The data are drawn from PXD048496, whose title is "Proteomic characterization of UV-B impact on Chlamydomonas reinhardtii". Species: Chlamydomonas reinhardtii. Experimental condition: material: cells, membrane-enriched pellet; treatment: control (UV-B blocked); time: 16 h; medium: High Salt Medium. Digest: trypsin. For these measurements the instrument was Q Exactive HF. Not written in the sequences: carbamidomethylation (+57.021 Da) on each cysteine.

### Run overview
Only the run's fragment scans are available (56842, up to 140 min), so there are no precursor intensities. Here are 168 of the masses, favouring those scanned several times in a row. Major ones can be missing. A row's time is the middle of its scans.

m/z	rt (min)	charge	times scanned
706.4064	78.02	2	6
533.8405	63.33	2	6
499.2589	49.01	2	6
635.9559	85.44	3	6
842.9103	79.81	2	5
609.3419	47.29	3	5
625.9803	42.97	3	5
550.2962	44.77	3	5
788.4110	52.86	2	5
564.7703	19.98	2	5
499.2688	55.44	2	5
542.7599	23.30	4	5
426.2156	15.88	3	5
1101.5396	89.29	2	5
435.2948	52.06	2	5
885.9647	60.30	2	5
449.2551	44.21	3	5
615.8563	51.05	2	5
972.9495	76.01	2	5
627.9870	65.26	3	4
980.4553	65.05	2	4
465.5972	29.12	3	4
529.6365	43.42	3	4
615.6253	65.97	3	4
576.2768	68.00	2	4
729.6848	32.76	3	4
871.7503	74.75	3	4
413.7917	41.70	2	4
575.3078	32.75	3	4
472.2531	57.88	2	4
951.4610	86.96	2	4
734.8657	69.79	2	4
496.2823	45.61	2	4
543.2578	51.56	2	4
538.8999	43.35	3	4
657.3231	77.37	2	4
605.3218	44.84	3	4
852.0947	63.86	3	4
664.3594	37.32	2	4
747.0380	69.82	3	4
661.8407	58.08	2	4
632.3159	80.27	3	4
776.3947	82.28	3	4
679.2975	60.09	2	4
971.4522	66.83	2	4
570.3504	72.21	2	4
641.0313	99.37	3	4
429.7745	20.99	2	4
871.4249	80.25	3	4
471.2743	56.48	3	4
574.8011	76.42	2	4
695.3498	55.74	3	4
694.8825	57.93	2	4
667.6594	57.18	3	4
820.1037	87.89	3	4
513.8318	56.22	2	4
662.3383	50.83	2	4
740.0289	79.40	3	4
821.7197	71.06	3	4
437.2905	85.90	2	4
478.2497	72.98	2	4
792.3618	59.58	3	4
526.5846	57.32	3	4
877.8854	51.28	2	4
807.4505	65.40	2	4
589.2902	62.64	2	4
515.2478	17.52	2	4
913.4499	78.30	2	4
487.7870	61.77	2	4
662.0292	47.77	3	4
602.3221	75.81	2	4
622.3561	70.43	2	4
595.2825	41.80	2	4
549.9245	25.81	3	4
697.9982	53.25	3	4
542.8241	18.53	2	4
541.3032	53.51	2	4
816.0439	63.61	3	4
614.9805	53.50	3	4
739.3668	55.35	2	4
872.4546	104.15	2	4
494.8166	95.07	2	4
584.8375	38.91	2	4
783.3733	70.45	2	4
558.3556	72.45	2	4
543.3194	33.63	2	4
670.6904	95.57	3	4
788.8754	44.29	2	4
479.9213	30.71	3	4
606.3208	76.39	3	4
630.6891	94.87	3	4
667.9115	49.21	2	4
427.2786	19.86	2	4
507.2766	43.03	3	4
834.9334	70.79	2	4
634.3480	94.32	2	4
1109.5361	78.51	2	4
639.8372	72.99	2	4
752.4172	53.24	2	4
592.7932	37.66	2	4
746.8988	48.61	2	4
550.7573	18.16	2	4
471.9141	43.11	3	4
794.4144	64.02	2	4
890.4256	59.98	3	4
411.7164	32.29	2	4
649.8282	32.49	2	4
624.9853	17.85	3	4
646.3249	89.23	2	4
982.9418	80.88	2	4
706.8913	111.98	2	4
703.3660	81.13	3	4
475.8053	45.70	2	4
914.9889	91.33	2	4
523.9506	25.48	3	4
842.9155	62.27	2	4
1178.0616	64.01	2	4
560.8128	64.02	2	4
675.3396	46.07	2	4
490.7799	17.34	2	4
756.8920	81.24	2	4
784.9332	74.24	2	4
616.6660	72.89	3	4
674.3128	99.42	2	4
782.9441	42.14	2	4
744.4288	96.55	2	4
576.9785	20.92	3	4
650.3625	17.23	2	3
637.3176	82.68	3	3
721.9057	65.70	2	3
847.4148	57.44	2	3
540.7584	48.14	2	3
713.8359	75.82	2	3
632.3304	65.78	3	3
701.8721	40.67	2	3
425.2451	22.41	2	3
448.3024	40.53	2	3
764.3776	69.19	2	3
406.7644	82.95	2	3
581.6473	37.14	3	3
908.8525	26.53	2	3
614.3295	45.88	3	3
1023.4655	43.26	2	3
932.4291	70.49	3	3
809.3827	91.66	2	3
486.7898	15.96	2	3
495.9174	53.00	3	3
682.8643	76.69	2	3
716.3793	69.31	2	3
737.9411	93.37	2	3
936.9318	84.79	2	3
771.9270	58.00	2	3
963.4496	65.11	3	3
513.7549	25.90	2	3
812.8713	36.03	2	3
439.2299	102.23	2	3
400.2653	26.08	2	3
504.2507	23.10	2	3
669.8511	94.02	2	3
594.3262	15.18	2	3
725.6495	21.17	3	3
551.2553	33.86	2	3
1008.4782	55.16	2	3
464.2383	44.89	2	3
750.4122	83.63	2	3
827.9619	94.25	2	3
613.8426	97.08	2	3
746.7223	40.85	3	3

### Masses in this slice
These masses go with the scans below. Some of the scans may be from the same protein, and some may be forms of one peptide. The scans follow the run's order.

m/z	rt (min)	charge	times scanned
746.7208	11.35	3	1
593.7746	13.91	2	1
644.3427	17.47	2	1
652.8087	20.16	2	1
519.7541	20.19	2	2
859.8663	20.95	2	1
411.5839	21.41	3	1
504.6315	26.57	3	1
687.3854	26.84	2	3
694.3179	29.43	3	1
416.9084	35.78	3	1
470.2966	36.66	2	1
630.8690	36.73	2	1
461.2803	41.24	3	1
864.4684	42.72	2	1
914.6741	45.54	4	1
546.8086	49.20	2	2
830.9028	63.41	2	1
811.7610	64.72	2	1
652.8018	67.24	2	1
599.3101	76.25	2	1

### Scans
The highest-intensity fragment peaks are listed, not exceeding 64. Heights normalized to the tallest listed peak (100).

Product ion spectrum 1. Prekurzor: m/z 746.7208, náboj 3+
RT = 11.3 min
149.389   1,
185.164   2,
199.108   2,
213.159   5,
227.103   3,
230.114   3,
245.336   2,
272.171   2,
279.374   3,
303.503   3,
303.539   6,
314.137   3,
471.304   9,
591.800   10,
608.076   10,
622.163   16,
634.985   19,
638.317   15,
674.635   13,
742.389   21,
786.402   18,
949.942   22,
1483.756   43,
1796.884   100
Peak annotations: a2 (185.164); int PE-CO (199.108); b2 (213.159); int PE (227.103); int TQ (230.114); y4 (471.304); y14++ (742.389); y14 (1483.756); y17 (1796.884)
Likeliest peptide: IVTQPESPASSSAQQQQPAKR (0.60)
Source protein: Uncharacterized protein (CHLRE_01g028300v5, A0A2K3E6L9), if the peptide is right

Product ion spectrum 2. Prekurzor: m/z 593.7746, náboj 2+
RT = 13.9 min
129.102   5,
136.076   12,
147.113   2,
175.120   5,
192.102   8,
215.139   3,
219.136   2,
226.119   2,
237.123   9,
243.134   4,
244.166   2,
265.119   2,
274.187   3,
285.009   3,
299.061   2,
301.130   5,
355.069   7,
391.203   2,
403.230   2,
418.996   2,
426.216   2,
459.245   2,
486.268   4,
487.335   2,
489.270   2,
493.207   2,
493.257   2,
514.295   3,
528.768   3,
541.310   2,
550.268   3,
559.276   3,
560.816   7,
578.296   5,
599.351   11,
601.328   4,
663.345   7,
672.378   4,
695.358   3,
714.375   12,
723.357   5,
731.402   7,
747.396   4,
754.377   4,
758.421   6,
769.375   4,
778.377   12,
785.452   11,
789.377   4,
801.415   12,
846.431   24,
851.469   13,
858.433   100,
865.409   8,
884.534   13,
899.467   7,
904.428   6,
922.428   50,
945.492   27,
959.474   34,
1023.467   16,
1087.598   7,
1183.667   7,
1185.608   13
Peak annotations: imm Y (136.076); y1 (175.120); a2 (237.123); b2 (265.119); y2 (274.187); y3 (403.230); y4-CH4SO (486.268); y4 (550.268); y5-CH4SO (599.351); y5 (663.345); y6-CH4SO (714.375); y6 (778.377); y7-CH4SO (801.415); y8-CH4SO (858.433); y7 (865.409); y8-H2O (904.428); y8 (922.428); y9-CH4SO (959.474); y9 (1023.467)
Likeliest peptide: YTGSDLM(+15.99)EVR (0.99)
Source protein: Carbamoyl phosphate synthase arginine-specific large chain, chloroplastic (CHLRE_08g358580v5, A0A2K3DGA4)

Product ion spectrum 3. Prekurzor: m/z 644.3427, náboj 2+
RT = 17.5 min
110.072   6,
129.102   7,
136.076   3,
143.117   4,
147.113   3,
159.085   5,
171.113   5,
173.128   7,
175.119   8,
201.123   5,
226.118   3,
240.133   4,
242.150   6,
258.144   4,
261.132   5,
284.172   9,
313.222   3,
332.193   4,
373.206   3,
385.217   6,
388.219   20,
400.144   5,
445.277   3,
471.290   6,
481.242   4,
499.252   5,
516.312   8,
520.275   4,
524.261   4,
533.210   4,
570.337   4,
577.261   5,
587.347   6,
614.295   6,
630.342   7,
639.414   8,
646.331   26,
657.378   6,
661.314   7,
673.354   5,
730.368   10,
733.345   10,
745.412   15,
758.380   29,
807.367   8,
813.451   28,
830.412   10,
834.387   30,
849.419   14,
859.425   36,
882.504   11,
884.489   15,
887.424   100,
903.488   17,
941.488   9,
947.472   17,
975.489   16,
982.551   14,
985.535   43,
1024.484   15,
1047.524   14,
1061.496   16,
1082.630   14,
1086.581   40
Peak annotations: y1-H2O (129.102); a2 (143.117); y1 (147.113); b2 (171.113); b3 (242.150); y4 (388.219); y7 (733.345); y8 (834.387); y9 (947.472)
Likeliest peptide: AVAVLTETDPSGK (0.90)
Source protein: Uncharacterized protein (CHLRE_02g117900v5, A0A2K3E3F4)
Another precursor seems to contribute: LRDPFEEHED, 2+, precursor 643.79. Ions: b3 (385.217); y3 (400.144); b6 (758.380); b7 (887.424); b8 (1024.484)

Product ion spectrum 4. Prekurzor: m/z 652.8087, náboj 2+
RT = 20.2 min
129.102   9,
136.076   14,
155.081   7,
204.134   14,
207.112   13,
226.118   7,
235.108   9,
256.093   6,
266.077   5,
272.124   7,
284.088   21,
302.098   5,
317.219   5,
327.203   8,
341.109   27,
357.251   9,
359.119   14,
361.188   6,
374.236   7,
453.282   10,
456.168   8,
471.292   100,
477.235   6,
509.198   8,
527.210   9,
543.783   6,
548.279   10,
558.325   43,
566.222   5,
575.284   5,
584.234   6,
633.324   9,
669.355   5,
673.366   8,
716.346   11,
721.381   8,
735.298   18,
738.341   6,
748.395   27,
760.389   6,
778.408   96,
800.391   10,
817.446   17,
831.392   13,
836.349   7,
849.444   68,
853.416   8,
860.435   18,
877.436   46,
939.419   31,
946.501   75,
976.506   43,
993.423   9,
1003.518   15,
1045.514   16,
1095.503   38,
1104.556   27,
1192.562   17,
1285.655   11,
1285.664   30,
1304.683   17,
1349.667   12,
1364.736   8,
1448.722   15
Peak annotations: -
Likeliest peptide: none found
Seems to contain ions of: YAEAAVSSDDKALM(+15.99)EPLK, 3+, precursor 651.99. Ions: b2 (235.108); y3 (357.251); y5 (633.324); y7 (817.446); y12 (1349.667); y13 (1448.722)

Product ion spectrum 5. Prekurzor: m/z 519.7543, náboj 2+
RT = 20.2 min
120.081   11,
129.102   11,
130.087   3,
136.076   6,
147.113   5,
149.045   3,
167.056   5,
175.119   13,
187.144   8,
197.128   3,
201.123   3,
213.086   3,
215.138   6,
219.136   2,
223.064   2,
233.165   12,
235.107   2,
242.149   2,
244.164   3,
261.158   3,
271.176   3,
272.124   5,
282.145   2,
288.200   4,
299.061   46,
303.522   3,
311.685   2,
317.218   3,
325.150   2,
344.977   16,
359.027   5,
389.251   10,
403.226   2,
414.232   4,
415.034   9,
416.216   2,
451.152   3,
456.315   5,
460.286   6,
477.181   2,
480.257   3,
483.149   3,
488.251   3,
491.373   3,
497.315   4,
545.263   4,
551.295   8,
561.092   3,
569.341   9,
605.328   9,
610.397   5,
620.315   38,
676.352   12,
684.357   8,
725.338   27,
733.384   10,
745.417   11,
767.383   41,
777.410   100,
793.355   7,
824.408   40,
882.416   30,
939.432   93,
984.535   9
Peak annotations: imm F (120.081); a2 (129.102); y1 (175.119); y2-NH3 (271.176); b3 (272.124); y2 (288.200); y3 (389.251); y4 (460.286); y5 (620.315); y6 (767.383); y7 (882.416); y8 (939.432)
Likeliest peptide: VGDFCATIR (0.99)
Source protein: Large ribosomal subunit protein uL6 alpha-beta domain-containing protein (CHLRE_09g415950v5, A8J503)

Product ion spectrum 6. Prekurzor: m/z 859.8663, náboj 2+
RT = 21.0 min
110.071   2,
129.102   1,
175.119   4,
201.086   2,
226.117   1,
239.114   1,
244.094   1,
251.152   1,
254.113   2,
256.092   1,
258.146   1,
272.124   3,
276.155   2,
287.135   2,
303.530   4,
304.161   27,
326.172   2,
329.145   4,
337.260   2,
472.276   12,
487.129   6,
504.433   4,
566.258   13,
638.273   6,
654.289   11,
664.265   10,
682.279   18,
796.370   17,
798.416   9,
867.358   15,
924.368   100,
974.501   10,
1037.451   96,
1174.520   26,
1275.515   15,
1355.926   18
Peak annotations: y1 (175.119); b6-H2O (664.265); b6 (682.279); y8 (924.368); y9 (1037.451)
Likeliest peptide: CMLGGYLMQGCMAAR (0.45)
Source protein: Nucleotide-diphospho-sugar transferase domain-containing protein (CHLRE_09g416300v5, A0A2K3DG18), if the peptide is right

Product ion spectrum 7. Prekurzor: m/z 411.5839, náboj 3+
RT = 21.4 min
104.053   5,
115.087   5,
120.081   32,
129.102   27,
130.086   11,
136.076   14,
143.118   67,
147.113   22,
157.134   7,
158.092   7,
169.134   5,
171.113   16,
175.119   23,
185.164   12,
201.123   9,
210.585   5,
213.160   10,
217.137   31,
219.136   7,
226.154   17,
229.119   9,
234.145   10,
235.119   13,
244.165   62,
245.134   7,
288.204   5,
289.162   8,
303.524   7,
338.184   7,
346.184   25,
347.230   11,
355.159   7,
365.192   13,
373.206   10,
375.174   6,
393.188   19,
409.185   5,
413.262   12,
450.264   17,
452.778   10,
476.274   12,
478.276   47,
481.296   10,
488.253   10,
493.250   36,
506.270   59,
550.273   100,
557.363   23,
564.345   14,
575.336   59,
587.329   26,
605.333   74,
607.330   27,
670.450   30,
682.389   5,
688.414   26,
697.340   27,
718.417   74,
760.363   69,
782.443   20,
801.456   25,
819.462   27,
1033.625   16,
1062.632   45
Peak annotations: y1-H2O (129.102); y1-NH3 (130.086); a2 (143.118); y1 (147.113); b2 (171.113); y2-H2O (226.154); y2 (244.165); int TGPH (393.188); y9++ (481.296); y5 (557.363); y6 (670.450); y10 (1062.632)
Likeliest peptide: GITGPHIVITPK (0.99)
Source protein: Chromatin-remodelling complex ATPase ISWI2 (CHLRE_12g508150v5, Q4JLR9)

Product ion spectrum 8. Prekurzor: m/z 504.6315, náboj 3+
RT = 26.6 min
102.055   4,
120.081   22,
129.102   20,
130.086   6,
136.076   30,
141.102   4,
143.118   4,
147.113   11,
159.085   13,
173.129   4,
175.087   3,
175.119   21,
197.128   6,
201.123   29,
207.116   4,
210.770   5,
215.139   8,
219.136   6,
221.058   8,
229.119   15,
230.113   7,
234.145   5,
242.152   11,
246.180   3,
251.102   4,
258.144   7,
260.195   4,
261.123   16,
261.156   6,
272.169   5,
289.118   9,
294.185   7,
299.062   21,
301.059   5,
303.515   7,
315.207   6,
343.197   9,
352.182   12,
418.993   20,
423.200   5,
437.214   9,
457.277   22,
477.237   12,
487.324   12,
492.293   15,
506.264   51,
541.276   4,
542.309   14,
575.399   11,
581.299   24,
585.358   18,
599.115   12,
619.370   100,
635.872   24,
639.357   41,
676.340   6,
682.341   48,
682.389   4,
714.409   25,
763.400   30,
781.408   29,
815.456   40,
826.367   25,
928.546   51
Peak annotations: imm E (102.055); y1-H2O (129.102); y1-NH3 (130.086); y1 (147.113); int TGA (230.113); b3 (242.152); y2 (246.180); b4 (343.197); y4 (457.277); y11++ (585.358); y12++ (635.872); y6 (714.409); y7 (815.456); y8 (928.546)
Likeliest peptide: AGLTGAILTEKPNVK (0.99)
Source protein: Uncharacterized protein (CHLRE_02g079300v5, A8IAJ1)

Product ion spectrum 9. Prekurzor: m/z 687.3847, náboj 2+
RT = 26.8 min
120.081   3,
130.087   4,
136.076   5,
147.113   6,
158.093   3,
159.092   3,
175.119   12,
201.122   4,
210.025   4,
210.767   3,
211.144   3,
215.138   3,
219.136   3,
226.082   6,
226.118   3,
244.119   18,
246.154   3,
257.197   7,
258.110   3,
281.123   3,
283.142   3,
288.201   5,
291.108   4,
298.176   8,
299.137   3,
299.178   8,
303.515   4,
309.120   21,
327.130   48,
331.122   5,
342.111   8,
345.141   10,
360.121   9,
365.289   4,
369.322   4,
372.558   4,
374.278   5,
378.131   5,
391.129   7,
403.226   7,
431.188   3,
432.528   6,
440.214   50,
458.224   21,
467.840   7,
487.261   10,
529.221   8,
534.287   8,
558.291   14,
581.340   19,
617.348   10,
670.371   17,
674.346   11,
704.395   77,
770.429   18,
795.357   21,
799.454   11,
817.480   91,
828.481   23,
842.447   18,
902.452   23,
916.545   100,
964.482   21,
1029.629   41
Peak annotations: y1-NH3 (130.087); y1 (147.113); int IS (201.122); int TL (215.138); b2-H2O (226.082); b3-H2O (327.130); int SGAD (331.122); b3 (345.141); y3 (374.278); b4-H2O (440.214); b4 (458.224); b6 (670.371); y7 (704.395); y8 (817.480); y9 (916.545); y10 (1029.629)
Likeliest peptide: (+27.99)-NTTLVISGADKVK (0.90)
Source protein: Large ribosomal subunit protein uL6 alpha-beta domain-containing protein (CHLRE_09g415950v5, A8J503)

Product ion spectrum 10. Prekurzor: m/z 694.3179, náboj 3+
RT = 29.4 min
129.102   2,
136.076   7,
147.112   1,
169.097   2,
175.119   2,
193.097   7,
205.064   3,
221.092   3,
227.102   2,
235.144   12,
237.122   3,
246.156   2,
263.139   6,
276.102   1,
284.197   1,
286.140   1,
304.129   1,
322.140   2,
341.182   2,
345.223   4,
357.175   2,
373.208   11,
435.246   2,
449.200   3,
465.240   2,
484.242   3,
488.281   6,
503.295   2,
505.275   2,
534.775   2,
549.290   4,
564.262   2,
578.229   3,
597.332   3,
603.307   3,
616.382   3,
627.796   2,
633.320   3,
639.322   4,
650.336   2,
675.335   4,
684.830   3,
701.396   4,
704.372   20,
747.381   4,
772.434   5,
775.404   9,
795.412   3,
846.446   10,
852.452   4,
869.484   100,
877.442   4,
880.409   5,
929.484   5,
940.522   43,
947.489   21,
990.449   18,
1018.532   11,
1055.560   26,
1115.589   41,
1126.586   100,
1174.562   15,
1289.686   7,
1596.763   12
Peak annotations: y1-H2O (129.102); imm Y (136.076); y1 (147.112); a2 (193.097); b2 (221.092); b3-H2O (304.129); b3 (322.140); y3 (373.208); y4-NH3 (484.242); y9++ (534.775); y5-NH3 (597.332); y10++ (603.307); y14++ (880.409)
Likeliest peptide: GYTYDFEHGPHYLQPEK (0.90)
Source protein: Uncharacterized protein (CHLRE_07g349350v5, A8IU42)

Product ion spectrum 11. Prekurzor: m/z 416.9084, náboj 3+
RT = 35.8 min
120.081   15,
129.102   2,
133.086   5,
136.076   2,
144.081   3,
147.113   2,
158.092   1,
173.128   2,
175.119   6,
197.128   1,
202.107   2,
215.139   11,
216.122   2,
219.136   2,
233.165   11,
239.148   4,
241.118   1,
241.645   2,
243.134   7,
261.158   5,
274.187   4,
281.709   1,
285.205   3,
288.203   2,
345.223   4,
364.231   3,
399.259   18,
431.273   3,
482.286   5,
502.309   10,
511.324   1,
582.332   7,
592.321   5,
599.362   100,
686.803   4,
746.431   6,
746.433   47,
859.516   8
Peak annotations: imm F (120.081); y1-NH3 (158.092); y1 (175.119); int IE-CO (215.139); a2 (233.165); int IE (243.134); b2 (261.158); y2-H2O (285.205); y3 (431.273); y4 (502.309); y5-NH3 (582.332); y5 (599.362); y6 (746.431); y7 (859.516)
Likeliest peptide: FIEIFPAQKR (0.99)
Source protein: RRM domain-containing protein (CHLRE_17g741850v5, A8JE98)

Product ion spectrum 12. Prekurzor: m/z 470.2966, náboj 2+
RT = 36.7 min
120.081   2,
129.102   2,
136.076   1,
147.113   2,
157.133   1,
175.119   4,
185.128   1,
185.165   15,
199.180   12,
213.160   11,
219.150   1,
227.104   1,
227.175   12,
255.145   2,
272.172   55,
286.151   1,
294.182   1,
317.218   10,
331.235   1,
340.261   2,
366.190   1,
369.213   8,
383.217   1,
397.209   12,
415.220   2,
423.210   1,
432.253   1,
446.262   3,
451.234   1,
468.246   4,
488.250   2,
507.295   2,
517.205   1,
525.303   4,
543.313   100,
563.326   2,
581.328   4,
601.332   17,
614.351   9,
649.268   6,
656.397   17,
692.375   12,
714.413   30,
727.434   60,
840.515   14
Peak annotations: y1-H2O (129.102); y1 (147.113); int LA-CO (157.133); int LA (185.128); a2 (185.165); b2 (213.160); int PE (227.104); y3 (317.218); int IPEG (397.209); y4 (446.262); y5-H2O (525.303); y5 (543.313); y6 (656.397); y7 (727.434); y8 (840.515)
Likeliest peptide: VLAIPEGLK (0.99)
Source protein: Large ribosomal subunit protein uL6 alpha-beta domain-containing protein (CHLRE_09g415950v5, A8J503)
Another precursor seems to contribute: LLILTDPR, 2+, precursor 470.80. Ions: y1 (175.119); b2 (227.175); y2 (272.172); b3 (340.261); y4 (488.250); y5 (601.332); y6 (714.413)

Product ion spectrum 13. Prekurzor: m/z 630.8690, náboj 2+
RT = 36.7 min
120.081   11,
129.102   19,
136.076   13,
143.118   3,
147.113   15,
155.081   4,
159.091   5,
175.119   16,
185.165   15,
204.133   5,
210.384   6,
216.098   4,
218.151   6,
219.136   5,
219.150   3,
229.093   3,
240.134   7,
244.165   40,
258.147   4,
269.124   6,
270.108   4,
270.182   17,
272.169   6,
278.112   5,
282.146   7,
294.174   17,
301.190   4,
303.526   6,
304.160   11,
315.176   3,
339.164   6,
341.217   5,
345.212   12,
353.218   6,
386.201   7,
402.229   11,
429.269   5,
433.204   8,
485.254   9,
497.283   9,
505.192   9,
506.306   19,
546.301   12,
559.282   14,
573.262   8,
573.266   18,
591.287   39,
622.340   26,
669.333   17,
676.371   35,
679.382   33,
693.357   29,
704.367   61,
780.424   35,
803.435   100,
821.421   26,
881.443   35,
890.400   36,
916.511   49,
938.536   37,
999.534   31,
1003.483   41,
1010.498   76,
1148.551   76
Peak annotations: y1-H2O (129.102); y1 (147.113); y2 (244.165); b3-H2O (282.146); b4-H2O (339.164); y3 (345.212); b8++ (402.229); b6 (591.287); a7 (676.371); b7 (704.367); b8 (803.435); b9 (916.511)
Likeliest peptide: (+27.99)-GITGPHIVITPK (0.85)
Source protein: Chromatin-remodelling complex ATPase ISWI2 (CHLRE_12g508150v5, Q4JLR9)

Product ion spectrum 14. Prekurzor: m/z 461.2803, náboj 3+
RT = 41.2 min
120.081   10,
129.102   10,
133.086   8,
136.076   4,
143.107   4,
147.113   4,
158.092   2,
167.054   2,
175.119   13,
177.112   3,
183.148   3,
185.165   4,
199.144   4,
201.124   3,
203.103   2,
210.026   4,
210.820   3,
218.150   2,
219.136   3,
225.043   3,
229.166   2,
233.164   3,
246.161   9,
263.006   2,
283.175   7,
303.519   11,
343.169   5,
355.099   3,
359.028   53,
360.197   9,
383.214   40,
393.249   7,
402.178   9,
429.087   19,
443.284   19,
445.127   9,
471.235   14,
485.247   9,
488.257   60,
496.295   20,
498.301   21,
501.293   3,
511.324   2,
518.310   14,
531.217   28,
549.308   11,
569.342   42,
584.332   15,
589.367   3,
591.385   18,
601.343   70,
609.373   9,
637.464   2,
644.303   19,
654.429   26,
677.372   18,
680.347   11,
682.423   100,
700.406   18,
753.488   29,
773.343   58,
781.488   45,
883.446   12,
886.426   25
Peak annotations: y1-NH3 (158.092); y1 (175.119); y3-NH3 (343.169); y3 (360.197); y4-NH3 (471.235); y4 (488.257); b4 (498.301); b5 (569.342); y5 (601.343); a6 (654.429); b6 (682.423); y6 (700.406); b7 (781.488)
Likeliest peptide: LRLDALVIQQGR (0.99)
Source protein: Chromatin-remodelling complex ATPase ISWI2 (CHLRE_12g508150v5, Q4JLR9)

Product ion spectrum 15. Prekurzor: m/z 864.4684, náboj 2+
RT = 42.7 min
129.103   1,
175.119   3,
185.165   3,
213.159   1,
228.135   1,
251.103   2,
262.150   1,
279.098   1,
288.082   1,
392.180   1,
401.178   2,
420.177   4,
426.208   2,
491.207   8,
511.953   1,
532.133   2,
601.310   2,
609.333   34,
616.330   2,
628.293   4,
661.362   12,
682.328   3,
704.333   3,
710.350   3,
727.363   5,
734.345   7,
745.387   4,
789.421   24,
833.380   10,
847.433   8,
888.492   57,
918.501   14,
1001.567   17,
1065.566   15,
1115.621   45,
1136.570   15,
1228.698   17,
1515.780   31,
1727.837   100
Peak annotations: y1 (175.119); a2 (185.165); b2 (213.159); int LN (228.135); int DGD (288.082); y6 (661.362); b7 (727.363); y7 (789.421); y8 (888.492); y9 (1001.567); y10 (1115.621); y11 (1228.698); y14 (1515.780)
Likeliest peptide: LVDGDLNIVQSNTIAR (0.99)
Source protein: glutathione transferase (CHLRE_17g742300v5, A0A2K3CRU8)

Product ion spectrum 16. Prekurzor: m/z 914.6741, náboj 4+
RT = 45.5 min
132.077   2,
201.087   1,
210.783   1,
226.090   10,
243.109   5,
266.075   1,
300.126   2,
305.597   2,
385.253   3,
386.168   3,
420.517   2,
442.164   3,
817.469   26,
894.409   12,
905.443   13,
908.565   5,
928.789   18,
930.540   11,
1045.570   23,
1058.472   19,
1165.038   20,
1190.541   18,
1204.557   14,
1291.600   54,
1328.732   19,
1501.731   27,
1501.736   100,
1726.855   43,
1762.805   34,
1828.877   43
Peak annotations: int EA (201.087); b2 (243.109); b3 (300.126); y24+++ (928.789); y19++ (1165.038); y9 (1190.541); y10 (1291.600); y12 (1501.736); y14 (1726.855); y32-NH3++ (1762.805)
Likeliest peptide: NQGASDEAVAEALADKEDDPQPLTEEELEEREK (0.90)
Source protein: Chromatin-remodelling complex ATPase ISWI2 (CHLRE_12g508150v5, Q4JLR9)

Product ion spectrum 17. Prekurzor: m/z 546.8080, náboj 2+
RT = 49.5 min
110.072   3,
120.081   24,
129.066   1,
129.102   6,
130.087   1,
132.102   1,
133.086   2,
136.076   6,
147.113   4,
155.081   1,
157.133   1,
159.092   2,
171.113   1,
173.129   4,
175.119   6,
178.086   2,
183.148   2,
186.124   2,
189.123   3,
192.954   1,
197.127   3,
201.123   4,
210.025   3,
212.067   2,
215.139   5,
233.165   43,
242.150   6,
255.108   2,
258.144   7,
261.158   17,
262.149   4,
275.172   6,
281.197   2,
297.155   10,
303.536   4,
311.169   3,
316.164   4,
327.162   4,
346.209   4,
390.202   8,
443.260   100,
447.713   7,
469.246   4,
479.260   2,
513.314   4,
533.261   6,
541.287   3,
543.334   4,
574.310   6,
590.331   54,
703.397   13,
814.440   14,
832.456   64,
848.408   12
Against scan 11, this peptide measures about 156.10 Da lighter. Recurring here: scan 11's b2. Shifted by that mass: scan 11's y3 to 275.172 (y2 here), y4 to 346.209 (y3 here), y5 to 443.260 (y4 here), y6 to 590.331 (y5 here).
Peak annotations: imm F (120.081); y1-H2O (129.102); y1-NH3 (130.087); y1 (147.113); a2 (233.165); y2-NH3 (258.144); b2 (261.158); y2 (275.172); int PAQ (297.155); int FPA (316.164); y3 (346.209); b3 (390.202); y4 (443.260); y5 (590.331); y7-H2O (814.440); y7 (832.456)
Likeliest peptide: FIEIFPAQK (0.99)
Source protein: RRM domain-containing protein (CHLRE_17g741850v5, A8JE98)

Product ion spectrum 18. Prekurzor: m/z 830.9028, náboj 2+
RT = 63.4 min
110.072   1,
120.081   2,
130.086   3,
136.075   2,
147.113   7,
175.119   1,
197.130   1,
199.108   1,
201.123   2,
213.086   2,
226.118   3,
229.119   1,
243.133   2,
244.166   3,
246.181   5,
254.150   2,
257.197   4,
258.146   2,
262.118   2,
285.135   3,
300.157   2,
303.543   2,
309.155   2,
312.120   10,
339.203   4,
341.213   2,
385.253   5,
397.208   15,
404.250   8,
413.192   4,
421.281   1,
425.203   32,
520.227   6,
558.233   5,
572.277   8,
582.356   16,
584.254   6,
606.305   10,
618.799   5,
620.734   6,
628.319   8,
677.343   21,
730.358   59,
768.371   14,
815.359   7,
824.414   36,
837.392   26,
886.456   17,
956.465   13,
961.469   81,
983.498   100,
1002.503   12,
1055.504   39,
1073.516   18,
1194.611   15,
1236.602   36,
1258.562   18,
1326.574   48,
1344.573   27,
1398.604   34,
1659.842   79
Peak annotations: imm H (110.072); imm F (120.081); y1-NH3 (130.086); y1 (147.113); int EI (243.133); y2 (246.181); int SAV (258.146); int HF (285.135); b3 (312.120); a4 (397.208); y4 (404.250); int FQH (413.192); b4 (425.203); b5 (572.277); y6 (606.305); y11++ (618.799); y7 (677.343); y8 (824.414); b7 (837.392); y9 (961.469); b9 (1055.504); y11 (1236.602); b12-H2O (1326.574); b12 (1344.573); b13-NH3 (1398.604)
Likeliest peptide: (-17.03)-QAEIFQHFASDSAVK (0.99)
Source protein: Chromatin-remodelling complex ATPase ISWI2 (CHLRE_12g508150v5, Q4JLR9)

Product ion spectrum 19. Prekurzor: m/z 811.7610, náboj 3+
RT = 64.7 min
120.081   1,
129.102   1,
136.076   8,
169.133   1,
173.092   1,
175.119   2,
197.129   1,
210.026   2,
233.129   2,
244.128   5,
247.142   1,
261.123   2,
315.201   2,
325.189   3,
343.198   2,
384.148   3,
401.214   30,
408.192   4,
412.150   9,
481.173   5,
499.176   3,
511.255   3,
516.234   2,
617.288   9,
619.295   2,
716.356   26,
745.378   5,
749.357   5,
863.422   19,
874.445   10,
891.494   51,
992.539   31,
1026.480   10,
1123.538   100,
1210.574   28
Peak annotations: imm F (120.081); y1-H2O (129.102); b2 (173.092); b3 (244.128); a4 (315.201); b4-H2O (325.189); b4 (343.198); int PVQGE (511.255); y8 (891.494); y9 (992.539)
Likeliest peptide: TAAVFVEPVQGEGGVTPSTQAFLK (0.60)
Source protein: acetylornithine transaminase (ARG9, A8J933), if the peptide is right

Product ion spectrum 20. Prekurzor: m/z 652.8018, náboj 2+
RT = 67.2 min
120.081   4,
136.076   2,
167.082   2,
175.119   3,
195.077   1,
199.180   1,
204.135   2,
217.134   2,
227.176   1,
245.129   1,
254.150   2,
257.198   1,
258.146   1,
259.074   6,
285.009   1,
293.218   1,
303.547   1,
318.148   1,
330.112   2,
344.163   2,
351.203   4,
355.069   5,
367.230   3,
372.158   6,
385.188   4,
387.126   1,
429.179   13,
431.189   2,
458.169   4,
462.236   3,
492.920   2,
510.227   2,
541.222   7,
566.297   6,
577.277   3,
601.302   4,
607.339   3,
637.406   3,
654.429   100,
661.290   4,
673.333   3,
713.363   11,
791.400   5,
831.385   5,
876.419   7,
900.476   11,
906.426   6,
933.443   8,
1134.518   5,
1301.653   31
Peak annotations: imm F (120.081); imm Y (136.076); b2-CH4SO (195.077); y2 (204.135); b2 (259.074); int M(+15.99)LG (318.148); a3 (344.163); y3 (351.203); b3 (372.158); b4 (429.179); y4-NH3 (462.236); y5 (566.297); y6 (713.363); y7 (876.419); y8 (933.443)
Likeliest peptide: (-17.03)-QM(+15.99)LGYFSQFGK (0.99)
Source protein: Uncharacterized protein (CHLRE_08g368500v5, A8J450)

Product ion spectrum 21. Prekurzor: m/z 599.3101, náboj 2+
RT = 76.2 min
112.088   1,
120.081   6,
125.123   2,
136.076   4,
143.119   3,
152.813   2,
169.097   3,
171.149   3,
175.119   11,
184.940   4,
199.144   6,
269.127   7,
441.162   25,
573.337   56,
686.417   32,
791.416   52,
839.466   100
Peak annotations: imm R-NH3 (112.088); y1 (175.119); b4 (441.162); y5 (573.337); y6 (686.417)
Likeliest peptide: (-17.03)-QVDDALGDLIR (0.80)
Source protein: Uncharacterized protein (CHLRE_11g467769v5, A0A2K3D7Y7), if the peptide is right

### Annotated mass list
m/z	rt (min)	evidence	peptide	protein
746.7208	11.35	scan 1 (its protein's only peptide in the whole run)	IVTQPESPASSSAQQQQPAKR (uncertain)	Uncharacterized protein (A0A2K3E6L9), if the peptide is right (rests on one peptide)
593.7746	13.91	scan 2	YTGSDLM(+15.99)EVR	Carbamoyl phosphate synthase arginine-specific large chain, chloroplastic (A0A2K3DGA4)
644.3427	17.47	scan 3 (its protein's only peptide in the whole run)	AVAVLTETDPSGK	Uncharacterized protein (A0A2K3E3F4) (rests on one peptide)
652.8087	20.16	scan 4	unknown	-
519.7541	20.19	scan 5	VGDFCATIR	Large ribosomal subunit protein uL6 alpha-beta domain-containing protein (A8J503)
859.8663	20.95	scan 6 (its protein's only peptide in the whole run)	CMLGGYLMQGCMAAR (only a guess)	Nucleotide-diphospho-sugar transferase domain-containing protein (A0A2K3DG18), if the peptide is right (rests on one peptide)
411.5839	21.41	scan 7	GITGPHIVITPK	Chromatin-remodelling complex ATPase ISWI2 (Q4JLR9)
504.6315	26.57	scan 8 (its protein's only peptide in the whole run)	AGLTGAILTEKPNVK	Uncharacterized protein (A8IAJ1) (rests on one peptide)
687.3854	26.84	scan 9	(+27.99)-NTTLVISGADKVK	Large ribosomal subunit protein uL6 alpha-beta domain-containing protein (A8J503)
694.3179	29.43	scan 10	GYTYDFEHGPHYLQPEK	Uncharacterized protein (A8IU42)
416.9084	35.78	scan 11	FIEIFPAQKR	RRM domain-containing protein (A8JE98)
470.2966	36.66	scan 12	VLAIPEGLK	Large ribosomal subunit protein uL6 alpha-beta domain-containing protein (A8J503)
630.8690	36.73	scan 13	(+27.99)-GITGPHIVITPK	Chromatin-remodelling complex ATPase ISWI2 (Q4JLR9)
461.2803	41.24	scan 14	LRLDALVIQQGR	Chromatin-remodelling complex ATPase ISWI2 (Q4JLR9)
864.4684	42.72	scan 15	LVDGDLNIVQSNTIAR	glutathione transferase (A0A2K3CRU8)
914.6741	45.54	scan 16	NQGASDEAVAEALADKEDDPQPLTEEELEEREK	Chromatin-remodelling complex ATPase ISWI2 (Q4JLR9)
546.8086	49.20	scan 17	FIEIFPAQK	RRM domain-containing protein (A8JE98)
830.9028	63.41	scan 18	(-17.03)-QAEIFQHFASDSAVK	Chromatin-remodelling complex ATPase ISWI2 (Q4JLR9)
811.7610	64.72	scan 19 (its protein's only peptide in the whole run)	TAAVFVEPVQGEGGVTPSTQAFLK (uncertain)	ARG9, if the peptide is right (rests on one peptide)
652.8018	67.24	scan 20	(-17.03)-QM(+15.99)LGYFSQFGK	Uncharacterized protein (A8J450)
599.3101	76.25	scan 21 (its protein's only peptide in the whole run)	(-17.03)-QVDDALGDLIR (uncertain)	Uncharacterized protein (A0A2K3D7Y7), if the peptide is right (rests on one peptide)

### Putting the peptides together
- Scans 5, 9 and 12: 3 peptides of Large ribosomal subunit protein uL6 alpha-beta domain-containing protein (CHLRE_09g415950v5, A8J503). These scans cover residues 139-147 and 153-174 of its 207 residues.
- Scans 7, 13, 14, 16 and 18: 4 peptides of Chromatin-remodelling complex ATPase ISWI2 (CHLRE_12g508150v5, Q4JLR9). These scans cover residues 112-126, 222-233, 620-631 and 808-840 of its 1086 residues.
- Scans 11 and 17: 2 peptides of RRM domain-containing protein (CHLRE_17g741850v5, A8JE98). These scans cover residues 93-102 of its 295 residues.